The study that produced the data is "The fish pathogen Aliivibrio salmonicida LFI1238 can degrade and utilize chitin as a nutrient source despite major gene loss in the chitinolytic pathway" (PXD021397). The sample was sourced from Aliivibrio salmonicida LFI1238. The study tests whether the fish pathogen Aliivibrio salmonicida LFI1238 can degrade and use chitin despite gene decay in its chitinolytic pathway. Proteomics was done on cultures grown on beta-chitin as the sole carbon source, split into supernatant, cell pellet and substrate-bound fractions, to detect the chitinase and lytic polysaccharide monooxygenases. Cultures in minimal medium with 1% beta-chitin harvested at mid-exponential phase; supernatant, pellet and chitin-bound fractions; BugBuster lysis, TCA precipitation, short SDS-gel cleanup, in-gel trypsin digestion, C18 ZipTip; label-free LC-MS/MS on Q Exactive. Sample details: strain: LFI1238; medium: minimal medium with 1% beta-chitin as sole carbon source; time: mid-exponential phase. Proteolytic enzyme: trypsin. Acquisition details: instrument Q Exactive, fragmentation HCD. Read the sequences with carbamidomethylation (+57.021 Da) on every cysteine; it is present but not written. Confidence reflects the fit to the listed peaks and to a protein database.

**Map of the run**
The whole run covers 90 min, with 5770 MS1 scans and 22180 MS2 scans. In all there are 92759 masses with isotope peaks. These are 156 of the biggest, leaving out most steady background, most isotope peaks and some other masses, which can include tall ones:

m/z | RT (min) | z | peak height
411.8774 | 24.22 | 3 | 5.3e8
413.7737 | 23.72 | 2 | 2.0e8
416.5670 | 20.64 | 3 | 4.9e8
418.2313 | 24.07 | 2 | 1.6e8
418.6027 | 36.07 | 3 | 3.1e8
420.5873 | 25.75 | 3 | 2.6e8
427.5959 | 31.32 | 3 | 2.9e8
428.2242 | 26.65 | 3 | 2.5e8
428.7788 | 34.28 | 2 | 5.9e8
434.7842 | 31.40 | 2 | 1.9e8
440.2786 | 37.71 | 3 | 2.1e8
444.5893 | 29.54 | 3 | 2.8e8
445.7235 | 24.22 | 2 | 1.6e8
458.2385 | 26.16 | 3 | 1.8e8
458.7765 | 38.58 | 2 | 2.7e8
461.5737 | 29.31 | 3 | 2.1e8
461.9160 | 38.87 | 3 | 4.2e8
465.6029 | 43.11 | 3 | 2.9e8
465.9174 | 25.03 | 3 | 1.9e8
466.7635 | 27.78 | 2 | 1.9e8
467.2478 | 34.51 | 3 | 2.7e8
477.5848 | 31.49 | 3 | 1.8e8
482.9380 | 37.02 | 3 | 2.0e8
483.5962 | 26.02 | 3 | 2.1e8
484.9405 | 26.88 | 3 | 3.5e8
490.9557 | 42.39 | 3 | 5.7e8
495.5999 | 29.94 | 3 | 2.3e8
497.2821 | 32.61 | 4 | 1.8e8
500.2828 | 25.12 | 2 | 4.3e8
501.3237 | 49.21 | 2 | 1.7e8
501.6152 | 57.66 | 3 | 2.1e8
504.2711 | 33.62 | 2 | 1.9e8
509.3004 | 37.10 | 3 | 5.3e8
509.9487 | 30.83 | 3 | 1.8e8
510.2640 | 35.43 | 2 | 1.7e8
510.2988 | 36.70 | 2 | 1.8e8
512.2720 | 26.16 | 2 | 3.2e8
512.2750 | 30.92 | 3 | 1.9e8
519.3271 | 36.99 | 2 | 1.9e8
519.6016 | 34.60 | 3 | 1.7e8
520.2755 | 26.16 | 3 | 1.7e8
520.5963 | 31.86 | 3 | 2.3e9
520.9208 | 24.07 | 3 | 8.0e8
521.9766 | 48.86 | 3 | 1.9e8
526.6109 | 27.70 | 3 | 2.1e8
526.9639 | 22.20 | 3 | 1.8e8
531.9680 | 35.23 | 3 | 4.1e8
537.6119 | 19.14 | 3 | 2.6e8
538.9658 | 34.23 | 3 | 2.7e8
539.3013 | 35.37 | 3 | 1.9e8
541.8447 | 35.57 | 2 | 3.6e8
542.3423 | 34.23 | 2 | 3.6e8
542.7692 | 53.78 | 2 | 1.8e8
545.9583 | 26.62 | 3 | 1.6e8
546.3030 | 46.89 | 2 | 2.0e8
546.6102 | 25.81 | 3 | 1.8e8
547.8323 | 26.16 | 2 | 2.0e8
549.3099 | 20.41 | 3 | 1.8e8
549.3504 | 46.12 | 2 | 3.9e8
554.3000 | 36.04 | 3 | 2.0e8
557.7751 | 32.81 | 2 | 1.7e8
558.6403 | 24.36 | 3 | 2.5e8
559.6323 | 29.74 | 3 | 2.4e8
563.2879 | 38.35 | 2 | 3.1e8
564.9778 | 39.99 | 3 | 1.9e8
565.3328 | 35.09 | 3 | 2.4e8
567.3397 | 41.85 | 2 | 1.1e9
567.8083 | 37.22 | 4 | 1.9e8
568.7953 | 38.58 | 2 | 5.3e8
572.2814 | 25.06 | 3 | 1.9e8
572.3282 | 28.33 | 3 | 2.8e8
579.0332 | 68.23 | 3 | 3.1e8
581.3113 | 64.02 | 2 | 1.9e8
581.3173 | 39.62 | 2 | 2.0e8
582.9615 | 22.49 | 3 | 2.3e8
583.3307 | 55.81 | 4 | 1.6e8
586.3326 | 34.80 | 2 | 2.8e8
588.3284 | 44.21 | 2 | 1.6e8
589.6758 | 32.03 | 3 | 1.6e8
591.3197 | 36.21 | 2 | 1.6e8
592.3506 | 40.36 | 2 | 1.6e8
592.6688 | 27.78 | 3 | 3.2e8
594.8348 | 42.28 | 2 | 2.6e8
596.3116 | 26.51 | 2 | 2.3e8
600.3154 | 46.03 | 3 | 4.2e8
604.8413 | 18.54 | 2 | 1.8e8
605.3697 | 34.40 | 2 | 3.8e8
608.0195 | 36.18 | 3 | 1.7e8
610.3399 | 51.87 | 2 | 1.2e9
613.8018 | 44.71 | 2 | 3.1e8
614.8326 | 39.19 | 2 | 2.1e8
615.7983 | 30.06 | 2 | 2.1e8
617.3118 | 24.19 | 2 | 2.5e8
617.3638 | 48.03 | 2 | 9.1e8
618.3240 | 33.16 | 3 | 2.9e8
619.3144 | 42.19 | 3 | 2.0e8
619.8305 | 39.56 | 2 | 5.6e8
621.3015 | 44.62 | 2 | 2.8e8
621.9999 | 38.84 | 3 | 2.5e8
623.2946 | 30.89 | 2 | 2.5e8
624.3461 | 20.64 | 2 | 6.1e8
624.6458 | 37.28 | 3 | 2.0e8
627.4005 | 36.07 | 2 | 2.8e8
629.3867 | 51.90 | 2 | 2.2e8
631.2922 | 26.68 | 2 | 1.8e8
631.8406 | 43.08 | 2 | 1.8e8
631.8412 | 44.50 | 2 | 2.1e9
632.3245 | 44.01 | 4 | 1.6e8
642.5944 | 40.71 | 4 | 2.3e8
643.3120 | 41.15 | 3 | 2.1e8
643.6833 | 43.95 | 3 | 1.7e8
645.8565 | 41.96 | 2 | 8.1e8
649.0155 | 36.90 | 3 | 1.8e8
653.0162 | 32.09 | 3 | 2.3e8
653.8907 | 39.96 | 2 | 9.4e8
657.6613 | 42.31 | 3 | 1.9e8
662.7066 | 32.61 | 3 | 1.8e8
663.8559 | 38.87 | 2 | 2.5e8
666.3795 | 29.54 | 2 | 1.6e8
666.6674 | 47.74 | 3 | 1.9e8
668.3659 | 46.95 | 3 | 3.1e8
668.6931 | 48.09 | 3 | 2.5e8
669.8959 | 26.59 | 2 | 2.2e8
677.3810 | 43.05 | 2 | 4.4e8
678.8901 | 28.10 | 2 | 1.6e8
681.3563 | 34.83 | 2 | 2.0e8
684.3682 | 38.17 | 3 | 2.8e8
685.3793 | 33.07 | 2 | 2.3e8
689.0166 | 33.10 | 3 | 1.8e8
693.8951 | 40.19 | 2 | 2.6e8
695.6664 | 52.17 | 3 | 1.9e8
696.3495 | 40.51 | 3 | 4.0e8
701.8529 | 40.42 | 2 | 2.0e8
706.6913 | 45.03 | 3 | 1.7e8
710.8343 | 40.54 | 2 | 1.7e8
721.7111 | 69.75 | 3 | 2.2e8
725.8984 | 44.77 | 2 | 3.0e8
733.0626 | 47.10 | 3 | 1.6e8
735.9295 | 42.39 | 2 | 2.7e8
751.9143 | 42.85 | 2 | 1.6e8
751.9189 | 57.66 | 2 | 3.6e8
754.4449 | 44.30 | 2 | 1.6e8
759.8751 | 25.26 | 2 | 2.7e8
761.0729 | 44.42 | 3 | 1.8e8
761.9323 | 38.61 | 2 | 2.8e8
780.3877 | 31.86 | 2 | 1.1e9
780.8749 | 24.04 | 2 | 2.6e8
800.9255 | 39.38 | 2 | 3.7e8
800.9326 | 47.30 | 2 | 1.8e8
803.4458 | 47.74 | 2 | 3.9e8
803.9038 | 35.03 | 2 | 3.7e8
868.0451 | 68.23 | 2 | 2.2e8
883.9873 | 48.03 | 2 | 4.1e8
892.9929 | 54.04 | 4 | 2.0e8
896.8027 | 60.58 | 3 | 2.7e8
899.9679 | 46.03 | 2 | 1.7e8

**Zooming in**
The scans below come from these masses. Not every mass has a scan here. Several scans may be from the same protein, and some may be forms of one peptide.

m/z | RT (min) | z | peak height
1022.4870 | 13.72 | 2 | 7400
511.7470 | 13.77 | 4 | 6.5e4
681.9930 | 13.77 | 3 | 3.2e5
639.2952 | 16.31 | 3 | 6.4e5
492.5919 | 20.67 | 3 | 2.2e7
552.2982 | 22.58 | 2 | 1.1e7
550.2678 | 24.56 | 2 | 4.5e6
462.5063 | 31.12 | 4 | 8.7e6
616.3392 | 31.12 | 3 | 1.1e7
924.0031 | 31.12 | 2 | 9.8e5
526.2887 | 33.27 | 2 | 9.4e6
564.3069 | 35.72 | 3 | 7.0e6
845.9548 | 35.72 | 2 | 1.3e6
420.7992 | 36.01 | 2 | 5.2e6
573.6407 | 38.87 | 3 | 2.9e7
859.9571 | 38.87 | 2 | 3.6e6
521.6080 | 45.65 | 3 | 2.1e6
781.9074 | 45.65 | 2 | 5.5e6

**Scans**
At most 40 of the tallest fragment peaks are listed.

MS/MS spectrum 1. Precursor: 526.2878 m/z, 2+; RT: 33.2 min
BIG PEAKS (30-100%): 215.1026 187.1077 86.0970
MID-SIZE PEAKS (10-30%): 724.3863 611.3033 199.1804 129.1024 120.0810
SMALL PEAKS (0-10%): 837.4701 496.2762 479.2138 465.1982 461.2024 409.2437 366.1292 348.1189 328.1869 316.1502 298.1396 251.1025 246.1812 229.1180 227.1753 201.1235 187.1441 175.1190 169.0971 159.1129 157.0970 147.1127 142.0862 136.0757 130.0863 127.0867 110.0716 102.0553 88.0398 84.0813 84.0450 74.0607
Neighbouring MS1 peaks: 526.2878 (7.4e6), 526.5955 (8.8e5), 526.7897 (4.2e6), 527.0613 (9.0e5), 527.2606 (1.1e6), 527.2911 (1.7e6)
Fragment annotation:
| m/z | ion |
|---|---|
| 147.1127 | y1 |
| 246.1812 | y2 |
| 409.2437 | y3 |
| 496.2762 | y4 |
| 611.3033 | y5 |
| 724.3863 | y6 |
| 837.4701 | y7 |
| 215.1026 | b2 |
| 328.1869 | b3 |
| 129.1024 | y1-H2O |
| 130.0863 | y1-NH3 |
| 88.0398 | a1 |
| 187.1077 | a2 |
| 199.1804 | int. II-CO |
| 201.1235 | int. ID-CO |
| 227.1753 | int. II |
| 229.1180 | int. ID |
| 251.1025 | int. SY |
| 298.1396 | int. IDS-H2O |
| 316.1502 | int. IDS |
| 348.1189 | int. DSY-H2O |
| 366.1292 | int. DSY |
| 465.1982 | int. DSYV |
| 479.2138 | int. IDSY |
| 84.0813 | imm. K-NH3 |
| 86.0970 | imm. L/I |
| 136.0757 | imm. Y |
Top candidate: DVIIDSYVK
Match confidence: high, 99%
Protein: Protein HflC (hflC, B6EMQ4)

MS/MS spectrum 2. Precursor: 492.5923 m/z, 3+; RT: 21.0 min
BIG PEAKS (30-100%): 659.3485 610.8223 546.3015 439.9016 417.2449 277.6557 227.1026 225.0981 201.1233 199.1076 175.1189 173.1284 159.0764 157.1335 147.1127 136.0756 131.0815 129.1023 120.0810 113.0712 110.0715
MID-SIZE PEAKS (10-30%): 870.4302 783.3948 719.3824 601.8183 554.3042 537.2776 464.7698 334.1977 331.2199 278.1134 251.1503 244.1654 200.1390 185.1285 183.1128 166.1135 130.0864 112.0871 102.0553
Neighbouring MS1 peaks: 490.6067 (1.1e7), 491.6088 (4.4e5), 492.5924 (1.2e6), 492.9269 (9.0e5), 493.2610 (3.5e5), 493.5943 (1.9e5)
Fragment annotation:
| m/z | ion |
|---|---|
| 175.1189 | y1 |
| 417.2449 | y3 |
| 554.3042 | y4 |
| 277.6557 | y4++ |
| 334.1977 | y5++ |
| 225.0981 | b2 |
| 537.2776 | y4-NH3 |
| 102.0553 | imm. E |
| 110.0715 | imm. H |
| 112.0871 | imm. R-NH3 |
Top candidate: SHQEVLDIHLER
Match confidence: fairly high, 90%
Next best: GTPEYNIALGERR (very low, 5%)
Protein: Methyltransferase domain-containing protein (VSAL_II1083, B6EPX4)

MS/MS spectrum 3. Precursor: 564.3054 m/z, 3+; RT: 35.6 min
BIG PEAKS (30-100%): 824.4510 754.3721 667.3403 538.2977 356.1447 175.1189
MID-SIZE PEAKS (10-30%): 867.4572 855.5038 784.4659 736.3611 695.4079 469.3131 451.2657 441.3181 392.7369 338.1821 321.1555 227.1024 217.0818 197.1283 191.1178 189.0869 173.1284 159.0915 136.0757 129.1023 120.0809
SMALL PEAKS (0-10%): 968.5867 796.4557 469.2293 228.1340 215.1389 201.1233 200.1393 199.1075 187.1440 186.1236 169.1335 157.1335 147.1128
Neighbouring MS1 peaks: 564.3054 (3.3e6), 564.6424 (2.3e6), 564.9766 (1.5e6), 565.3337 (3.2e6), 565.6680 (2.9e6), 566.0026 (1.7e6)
Fragment annotation:
| m/z | ion |
|---|---|
| 175.1189 | y1 |
| 338.1821 | y2 |
| 451.2657 | y3 |
| 538.2977 | y4 |
| 667.3403 | y5 |
| 754.3721 | y6 |
| 867.4572 | y7 |
| 469.3131 | b4 |
| 695.4079 | b6 |
| 824.4510 | b7 |
| 321.1555 | y2-NH3 |
| 736.3611 | y6-H2O |
| 441.3181 | a4 |
| 796.4557 | a7 |
| 173.1284 | int. IS-CO |
| 189.0869 | int. SE-CO |
| 199.1075 | int. PE-CO |
| 200.1393 | int. IN-CO |
| 201.1233 | int. IS |
| 217.0818 | int. SE |
| 227.1024 | int. PE |
| 228.1340 | int. IN |
| 356.1447 | int. PEE |
| 469.2293 | int. LPEE |
| 136.0757 | imm. Y |
Top candidate: KINLPEEISESIYR
Match confidence: high, 99%
Protein: Protein HflC (hflC, B6EMQ4)

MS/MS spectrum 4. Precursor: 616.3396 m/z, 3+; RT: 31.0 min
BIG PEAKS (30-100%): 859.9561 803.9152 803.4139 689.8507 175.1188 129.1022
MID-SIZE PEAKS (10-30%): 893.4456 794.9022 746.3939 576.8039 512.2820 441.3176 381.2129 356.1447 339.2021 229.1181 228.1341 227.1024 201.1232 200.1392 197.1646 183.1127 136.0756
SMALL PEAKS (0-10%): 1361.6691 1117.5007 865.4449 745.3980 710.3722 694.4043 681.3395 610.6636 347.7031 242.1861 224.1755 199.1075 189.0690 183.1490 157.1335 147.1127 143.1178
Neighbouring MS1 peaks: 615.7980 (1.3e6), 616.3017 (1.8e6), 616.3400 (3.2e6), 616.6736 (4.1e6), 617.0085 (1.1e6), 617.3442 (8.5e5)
Fragment annotation:
| m/z | ion |
|---|---|
| 175.1188 | y1 |
| 694.4043 | y5 |
| 347.7031 | y5++ |
| 512.2820 | y8++ |
| 576.8039 | y9++ |
| 689.8507 | y11++ |
| 746.3939 | y12++ |
| 803.4139 | y13++ |
| 859.9561 | y14++ |
| 242.1861 | b2 |
| 893.4456 | y7-NH3 |
| 1361.6691 | y11-NH3 |
| 681.3395 | y11-NH3++ |
| 794.9022 | y13-NH3++ |
| 224.1755 | b2-H2O |
| 339.2021 | b3-NH3 |
| 610.6636 | prec-NH3+++ |
| 183.1127 | int. IS-H2O |
| 199.1075 | int. PE-CO |
| 200.1392 | int. IN-CO |
| 201.1232 | int. IS |
| 227.1024 | int. PE |
| 228.1341 | int. IN |
| 356.1447 | int. PEE |
| 136.0756 | imm. Y |
| 803.9152 | y13++ iso1 |
Top candidate: KINLPEEISESIYRR
Match confidence: high, 99%
Protein: Protein HflC (hflC, B6EMQ4)

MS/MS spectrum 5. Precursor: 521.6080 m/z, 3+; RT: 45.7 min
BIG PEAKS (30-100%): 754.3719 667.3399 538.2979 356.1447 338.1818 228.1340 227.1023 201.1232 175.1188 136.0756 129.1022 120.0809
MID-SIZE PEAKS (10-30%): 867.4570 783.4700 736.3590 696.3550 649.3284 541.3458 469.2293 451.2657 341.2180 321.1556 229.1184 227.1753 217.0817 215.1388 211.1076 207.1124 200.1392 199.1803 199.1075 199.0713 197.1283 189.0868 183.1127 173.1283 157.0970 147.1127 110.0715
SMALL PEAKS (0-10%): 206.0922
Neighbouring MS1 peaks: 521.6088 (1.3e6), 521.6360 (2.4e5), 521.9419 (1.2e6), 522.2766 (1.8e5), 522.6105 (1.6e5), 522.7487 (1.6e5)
Relative to scan 3, this peptide measures about 128.09 Da lighter. The peaks in common include that scan's y1, y2, y3, y4, y5, y6 and y7. Moved by the same mass: scan 3's b4 to 341.2180 (b3 here), b7 to 696.3550 (b6 here).
Fragment annotation:
| m/z | ion |
|---|---|
| 175.1188 | y1 |
| 338.1818 | y2 |
| 451.2657 | y3 |
| 538.2979 | y4 |
| 667.3399 | y5 |
| 754.3719 | y6 |
| 867.4570 | y7 |
| 228.1340 | b2 |
| 341.2180 | b3 |
| 696.3550 | b6 |
| 321.1556 | y2-NH3 |
| 649.3284 | y5-H2O |
| 736.3590 | y6-H2O |
| 211.1076 | b2-NH3 |
| 200.1392 | a2 |
| 173.1283 | int. IS-CO |
| 183.1127 | int. IS-H2O |
| 189.0868 | int. SE-CO |
| 199.0713 | int. SE-H2O |
| 199.1075 | int. PE-CO |
| 201.1232 | int. IS |
| 217.0817 | int. SE |
| 227.1023 | int. PE |
| 356.1447 | int. PEE |
| 469.2293 | int. LPEE |
| 136.0756 | imm. Y |
Top candidate: INLPEEISESIYR
Match confidence: high, 99%
Protein: Protein HflC (hflC, B6EMQ4)

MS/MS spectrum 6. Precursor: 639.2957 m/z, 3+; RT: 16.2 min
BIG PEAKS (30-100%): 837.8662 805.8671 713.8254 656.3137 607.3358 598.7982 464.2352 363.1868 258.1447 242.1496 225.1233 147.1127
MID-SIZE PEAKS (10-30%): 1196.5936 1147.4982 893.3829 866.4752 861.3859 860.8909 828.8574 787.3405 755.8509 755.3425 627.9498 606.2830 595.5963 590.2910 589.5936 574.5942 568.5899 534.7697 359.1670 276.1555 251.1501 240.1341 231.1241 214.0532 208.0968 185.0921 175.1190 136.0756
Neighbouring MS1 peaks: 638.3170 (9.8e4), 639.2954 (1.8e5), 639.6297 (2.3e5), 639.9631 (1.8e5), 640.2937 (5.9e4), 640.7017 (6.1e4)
Fragment annotation:
| m/z | ion |
|---|---|
| 147.1127 | y1 |
| 276.1555 | y2 |
| 363.1868 | y3 |
| 464.2352 | y4 |
| 866.4752 | y7 |
| 534.7697 | y9++ |
| 1196.5936 | y10 |
| 598.7982 | y10++ |
| 656.3137 | y11++ |
| 713.8254 | y12++ |
| 787.3405 | y13++ |
| 837.8662 | y14++ |
| 242.1496 | b2 |
| 258.1447 | y2-H2O |
| 590.2910 | y10-NH3++ |
| 755.3425 | y13-CH4SO++ |
| 805.8671 | y14-CH4SO++ |
| 828.8574 | y14-H2O++ |
| 893.3829 | y15-NH3++ |
| 225.1233 | b2-NH3 |
| 359.1670 | int. SDR |
| 755.8509 | y13-CH4SO++ iso1 |
Top candidate: IQTM[+15.9949]DDQSDRFVTSEK
Match confidence: high, 99%
Protein: Protein HflC (hflC, B6EMQ4)

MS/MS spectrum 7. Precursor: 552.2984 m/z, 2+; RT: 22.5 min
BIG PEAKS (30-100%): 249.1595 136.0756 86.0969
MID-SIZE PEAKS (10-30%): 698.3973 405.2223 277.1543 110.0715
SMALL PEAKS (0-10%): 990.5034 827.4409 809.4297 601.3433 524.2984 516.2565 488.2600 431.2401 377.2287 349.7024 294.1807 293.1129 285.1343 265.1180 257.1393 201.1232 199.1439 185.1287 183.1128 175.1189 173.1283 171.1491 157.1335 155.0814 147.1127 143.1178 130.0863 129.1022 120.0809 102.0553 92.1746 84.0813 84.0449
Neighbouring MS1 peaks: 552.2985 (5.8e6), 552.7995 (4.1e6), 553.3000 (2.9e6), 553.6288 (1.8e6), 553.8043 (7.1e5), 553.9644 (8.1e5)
Fragment annotation:
| m/z | ion |
|---|---|
| 147.1127 | y1 |
| 294.1807 | y2 |
| 431.2401 | y3 |
| 601.3433 | y5 |
| 698.3973 | y6 |
| 349.7024 | y6++ |
| 827.4409 | y7 |
| 990.5034 | y8 |
| 277.1543 | b2 |
| 129.1022 | y1-H2O |
| 130.0863 | y1-NH3 |
| 809.4297 | y7-H2O |
| 405.2223 | y7-H2O++ |
| 249.1595 | a2 |
| 155.0814 | int. PG |
| 257.1393 | int. HF-CO |
| 265.1180 | int. YE-CO |
| 285.1343 | int. HF |
| 293.1129 | int. YE |
| 84.0449 | imm. E-H2O |
| 84.0813 | imm. K-NH3 |
| 86.0969 | imm. L/I |
| 102.0553 | imm. E |
| 110.0715 | imm. H |
| 120.0809 | imm. F |
| 136.0756 | imm. Y |
Top candidate: IYEPGLHFK
Match confidence: high, 99%
Protein: Protein HflC (hflC, B6EMQ4)

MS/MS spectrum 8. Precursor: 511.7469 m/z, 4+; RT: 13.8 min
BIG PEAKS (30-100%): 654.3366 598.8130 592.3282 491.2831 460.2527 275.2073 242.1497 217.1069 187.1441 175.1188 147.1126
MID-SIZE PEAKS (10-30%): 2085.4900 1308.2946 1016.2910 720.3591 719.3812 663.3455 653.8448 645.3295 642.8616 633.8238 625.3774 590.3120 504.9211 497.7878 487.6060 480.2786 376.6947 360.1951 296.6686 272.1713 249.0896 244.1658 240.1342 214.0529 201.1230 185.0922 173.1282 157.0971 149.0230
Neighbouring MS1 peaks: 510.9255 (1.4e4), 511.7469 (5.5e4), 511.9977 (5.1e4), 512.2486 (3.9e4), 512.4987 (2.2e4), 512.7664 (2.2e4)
Relative to scan 6, the neutral mass is about 128.09 Da heavier. Recurring here: scan 6's b2 and y1. Moved by the same mass, divided by the ion's charge: scan 6's y3 to 491.2831 (y4 here), y4 to 592.3282 (y5 here), y9++ to 598.8130 (y10++ here), y11++ to 720.3591 (y12++ here).
Fragment annotation:
| m/z | ion |
|---|---|
| 147.1126 | y1 |
| 275.2073 | y2 |
| 491.2831 | y4 |
| 592.3282 | y5 |
| 296.6686 | y5++ |
| 497.7878 | y8++ |
| 598.8130 | y10++ |
| 720.3591 | y12++ |
| 242.1497 | b2 |
| 653.8448 | y11-H2O++ |
| 654.3366 | y11-NH3++ |
| 173.1282 | int. VT-CO |
| 201.1230 | int. VT |
| 249.0896 | int. TM[+15.9949] |
Top candidate: IQTM[+15.9949]DDQSDRFVTSEKK
Match confidence: high, 99%
Protein: Protein HflC (hflC, B6EMQ4)

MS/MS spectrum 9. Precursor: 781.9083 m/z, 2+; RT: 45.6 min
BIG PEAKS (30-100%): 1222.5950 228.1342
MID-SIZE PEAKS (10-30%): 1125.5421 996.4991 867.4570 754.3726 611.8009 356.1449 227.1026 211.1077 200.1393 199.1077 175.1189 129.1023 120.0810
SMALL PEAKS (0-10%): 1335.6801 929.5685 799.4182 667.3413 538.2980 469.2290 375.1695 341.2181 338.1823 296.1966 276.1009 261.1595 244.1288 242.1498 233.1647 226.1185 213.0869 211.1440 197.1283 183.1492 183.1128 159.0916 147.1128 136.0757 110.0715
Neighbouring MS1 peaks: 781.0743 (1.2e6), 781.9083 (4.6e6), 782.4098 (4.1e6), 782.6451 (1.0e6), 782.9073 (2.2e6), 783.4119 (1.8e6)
Same neutral mass as scan 5, in a different charge state and at about the same time. Recurring here: scan 5's b2, b3, y1, y2, y4, y5, y6 and y7.
Fragment annotation:
| m/z | ion |
|---|---|
| 175.1189 | y1 |
| 338.1823 | y2 |
| 538.2980 | y4 |
| 667.3413 | y5 |
| 754.3726 | y6 |
| 867.4570 | y7 |
| 996.4991 | y8 |
| 1125.5421 | y9 |
| 1222.5950 | y10 |
| 611.8009 | y10++ |
| 1335.6801 | y11 |
| 228.1342 | b2 |
| 341.2181 | b3 |
| 211.1077 | b2-NH3 |
| 200.1393 | a2 |
| 183.1492 | int. LP-CO |
| 199.1077 | int. PE-CO |
| 211.1440 | int. LP |
| 227.1026 | int. PE |
| 356.1449 | int. PEE |
| 469.2290 | int. LPEE |
| 136.0757 | imm. Y |
Top candidate: INLPEEISESIYR
Match confidence: high, 99%
Protein: Protein HflC (hflC, B6EMQ4)

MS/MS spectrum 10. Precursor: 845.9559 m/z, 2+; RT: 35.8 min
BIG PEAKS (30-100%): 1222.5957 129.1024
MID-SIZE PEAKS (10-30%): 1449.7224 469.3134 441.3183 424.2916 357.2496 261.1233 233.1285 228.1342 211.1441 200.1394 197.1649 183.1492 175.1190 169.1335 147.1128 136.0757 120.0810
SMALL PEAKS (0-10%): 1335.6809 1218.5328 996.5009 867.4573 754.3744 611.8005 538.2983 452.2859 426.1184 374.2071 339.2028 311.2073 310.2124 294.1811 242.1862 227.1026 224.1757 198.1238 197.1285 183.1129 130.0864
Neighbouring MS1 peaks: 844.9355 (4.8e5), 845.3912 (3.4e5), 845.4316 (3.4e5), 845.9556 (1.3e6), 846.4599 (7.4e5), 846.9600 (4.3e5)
The same neutral mass as scan 3, in a different charge state and at about the same time. Recurring here: that scan's b4, y1, y4, y6 and y7.
Fragment annotation:
| m/z | ion |
|---|---|
| 175.1190 | y1 |
| 538.2983 | y4 |
| 754.3744 | y6 |
| 867.4573 | y7 |
| 996.5009 | y8 |
| 1222.5957 | y10 |
| 611.8005 | y10++ |
| 1335.6809 | y11 |
| 1449.7224 | y12 |
| 242.1862 | b2 |
| 469.3134 | b4 |
| 224.1757 | b2-H2O |
| 339.2028 | b3-NH3 |
| 452.2859 | b4-NH3 |
| 441.3183 | a4 |
| 183.1492 | int. LP-CO |
| 200.1394 | int. IN-CO |
| 211.1441 | int. LP |
| 227.1026 | int. PE |
| 228.1342 | int. IN |
| 136.0757 | imm. Y |
Top candidate: KINLPEEISESIYR
Match confidence: high, 99%
Protein: Protein HflC (hflC, B6EMQ4)

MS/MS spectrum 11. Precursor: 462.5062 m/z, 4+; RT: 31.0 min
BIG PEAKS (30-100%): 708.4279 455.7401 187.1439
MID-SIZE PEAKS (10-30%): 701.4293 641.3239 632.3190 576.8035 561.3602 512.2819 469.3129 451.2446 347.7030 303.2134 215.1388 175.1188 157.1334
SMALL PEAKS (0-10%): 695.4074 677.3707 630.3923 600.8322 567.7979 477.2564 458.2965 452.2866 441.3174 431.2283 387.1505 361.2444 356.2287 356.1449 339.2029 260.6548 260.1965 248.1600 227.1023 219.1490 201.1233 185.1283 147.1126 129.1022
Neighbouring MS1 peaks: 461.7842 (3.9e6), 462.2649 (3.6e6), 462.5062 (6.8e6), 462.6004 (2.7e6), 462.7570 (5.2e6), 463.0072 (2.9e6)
Same neutral mass as scan 4, in a different charge state and at about the same time. The peaks in common include that scan's y1, y5++, y8++ and y9++.
Fragment annotation:
| m/z | ion |
|---|---|
| 175.1188 | y1 |
| 347.7030 | y5++ |
| 455.7401 | y7++ |
| 512.2819 | y8++ |
| 576.8035 | y9++ |
| 641.3239 | y10++ |
| 356.2287 | b3 |
| 469.3129 | b4 |
| 695.4074 | b6 |
| 677.3707 | b12++ |
| 477.2564 | y3-NH3 |
| 567.7979 | y9-H2O++ |
| 632.3190 | y10-H2O++ |
| 339.2029 | b3-NH3 |
| 452.2866 | b4-NH3 |
| 441.3174 | a4 |
| 356.1449 | int. PEE |
Top candidate: KINLPEEISESIYRR
Match confidence: high, 99%
Protein: Protein HflC (hflC, B6EMQ4)

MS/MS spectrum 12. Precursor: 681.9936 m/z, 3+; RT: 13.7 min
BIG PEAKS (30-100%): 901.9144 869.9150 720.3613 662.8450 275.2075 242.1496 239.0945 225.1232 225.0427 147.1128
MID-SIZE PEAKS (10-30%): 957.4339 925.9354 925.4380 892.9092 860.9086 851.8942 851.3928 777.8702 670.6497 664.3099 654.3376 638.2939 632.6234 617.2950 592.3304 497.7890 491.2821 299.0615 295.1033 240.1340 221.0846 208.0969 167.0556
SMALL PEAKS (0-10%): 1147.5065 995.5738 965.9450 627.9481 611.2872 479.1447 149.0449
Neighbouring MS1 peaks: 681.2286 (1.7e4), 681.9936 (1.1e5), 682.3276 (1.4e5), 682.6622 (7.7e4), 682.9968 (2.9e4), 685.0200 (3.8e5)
The same neutral mass as scan 8, in a different charge state and at about the same time. Shared peaks include that scan's b2, y1, y2, y4, y5, y8++ and y12++.
Fragment annotation:
| m/z | ion |
|---|---|
| 147.1128 | y1 |
| 275.2075 | y2 |
| 491.2821 | y4 |
| 592.3304 | y5 |
| 497.7890 | y8++ |
| 662.8450 | y11++ |
| 720.3613 | y12++ |
| 777.8702 | y13++ |
| 851.3928 | y14++ |
| 901.9144 | y15++ |
| 965.9450 | y16++ |
| 242.1496 | b2 |
| 654.3376 | y11-NH3++ |
| 869.9150 | y15-CH4SO++ |
| 892.9092 | y15-H2O++ |
| 957.4339 | y16-NH3++ |
| 225.1232 | b2-NH3 |
| 479.1447 | int. TM[+15.9949]DD |
Top candidate: IQTM[+15.9949]DDQSDRFVTSEKK
Match confidence: high, 99%
Protein: Protein HflC (hflC, B6EMQ4)

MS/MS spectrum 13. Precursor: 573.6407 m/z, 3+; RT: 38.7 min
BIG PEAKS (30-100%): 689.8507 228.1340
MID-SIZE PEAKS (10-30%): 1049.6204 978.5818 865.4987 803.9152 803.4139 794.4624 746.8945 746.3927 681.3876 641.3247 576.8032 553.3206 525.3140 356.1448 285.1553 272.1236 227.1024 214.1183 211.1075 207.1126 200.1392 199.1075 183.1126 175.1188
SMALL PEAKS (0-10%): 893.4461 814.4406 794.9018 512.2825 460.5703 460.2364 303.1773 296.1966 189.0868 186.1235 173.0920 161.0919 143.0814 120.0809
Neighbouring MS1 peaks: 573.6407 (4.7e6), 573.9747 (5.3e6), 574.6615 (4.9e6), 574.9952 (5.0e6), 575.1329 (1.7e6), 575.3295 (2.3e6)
Against scan 11, this peptide measures about 128.10 Da lighter. Shared peaks include scan 11's y1, y8++, y9++ and y10++. Shifted by that mass: that scan's b3 to 228.1340 (b2 here).
Fragment annotation:
| m/z | ion |
|---|---|
| 175.1188 | y1 |
| 512.2825 | y8++ |
| 576.8032 | y9++ |
| 641.3247 | y10++ |
| 689.8507 | y11++ |
| 460.2364 | y11+++ |
| 746.3927 | y12++ |
| 803.4139 | y13++ |
| 228.1340 | b2 |
| 893.4461 | y7-NH3 |
| 794.9018 | y13-NH3++ |
| 211.1075 | b2-NH3 |
| 200.1392 | a2 |
| 199.1075 | int. PE-CO |
| 227.1024 | int. PE |
| 356.1448 | int. PEE |
| 460.5703 | y11+++ iso1 |
| 746.8945 | y12++ iso1 |
| 803.9152 | y13++ iso1 |
Top candidate: INLPEEISESIYRR
Match confidence: high, 99%
Protein: Protein HflC (hflC, B6EMQ4)

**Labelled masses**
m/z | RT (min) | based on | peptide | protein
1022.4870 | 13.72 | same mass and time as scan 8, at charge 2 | IQTM[+15.9949]DDQSDRFVTSEKK | hflC
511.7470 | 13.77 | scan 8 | IQTM[+15.9949]DDQSDRFVTSEKK | hflC
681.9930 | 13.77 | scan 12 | IQTM[+15.9949]DDQSDRFVTSEKK | hflC
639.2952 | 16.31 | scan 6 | IQTM[+15.9949]DDQSDRFVTSEK | hflC
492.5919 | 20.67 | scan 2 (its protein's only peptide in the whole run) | SHQEVLDIHLER | Methyltransferase domain-containing protein (B6EPX4) (rests on one peptide)
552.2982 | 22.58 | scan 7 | IYEPGLHFK | hflC
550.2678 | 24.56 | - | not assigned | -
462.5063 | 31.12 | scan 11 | KINLPEEISESIYRR | hflC
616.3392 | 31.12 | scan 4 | KINLPEEISESIYRR | hflC
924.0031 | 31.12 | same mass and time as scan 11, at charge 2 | KINLPEEISESIYRR | hflC
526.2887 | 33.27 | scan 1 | DVIIDSYVK | hflC
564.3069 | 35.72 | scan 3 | KINLPEEISESIYR | hflC
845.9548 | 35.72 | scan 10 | KINLPEEISESIYR | hflC
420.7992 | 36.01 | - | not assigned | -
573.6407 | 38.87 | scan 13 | INLPEEISESIYRR | hflC
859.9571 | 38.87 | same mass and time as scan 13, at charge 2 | INLPEEISESIYRR | hflC
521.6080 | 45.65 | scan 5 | INLPEEISESIYR | hflC
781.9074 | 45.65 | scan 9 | INLPEEISESIYR | hflC

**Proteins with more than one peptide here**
- Scans 1, 3, 4, 5, 6, 7, 8, 9, 10, 11, 12 and 13: 8 peptides of Protein HflC (hflC, B6EMQ4). These scans cover residues 47-55, 69-94 and 173-187 of its 294 residues.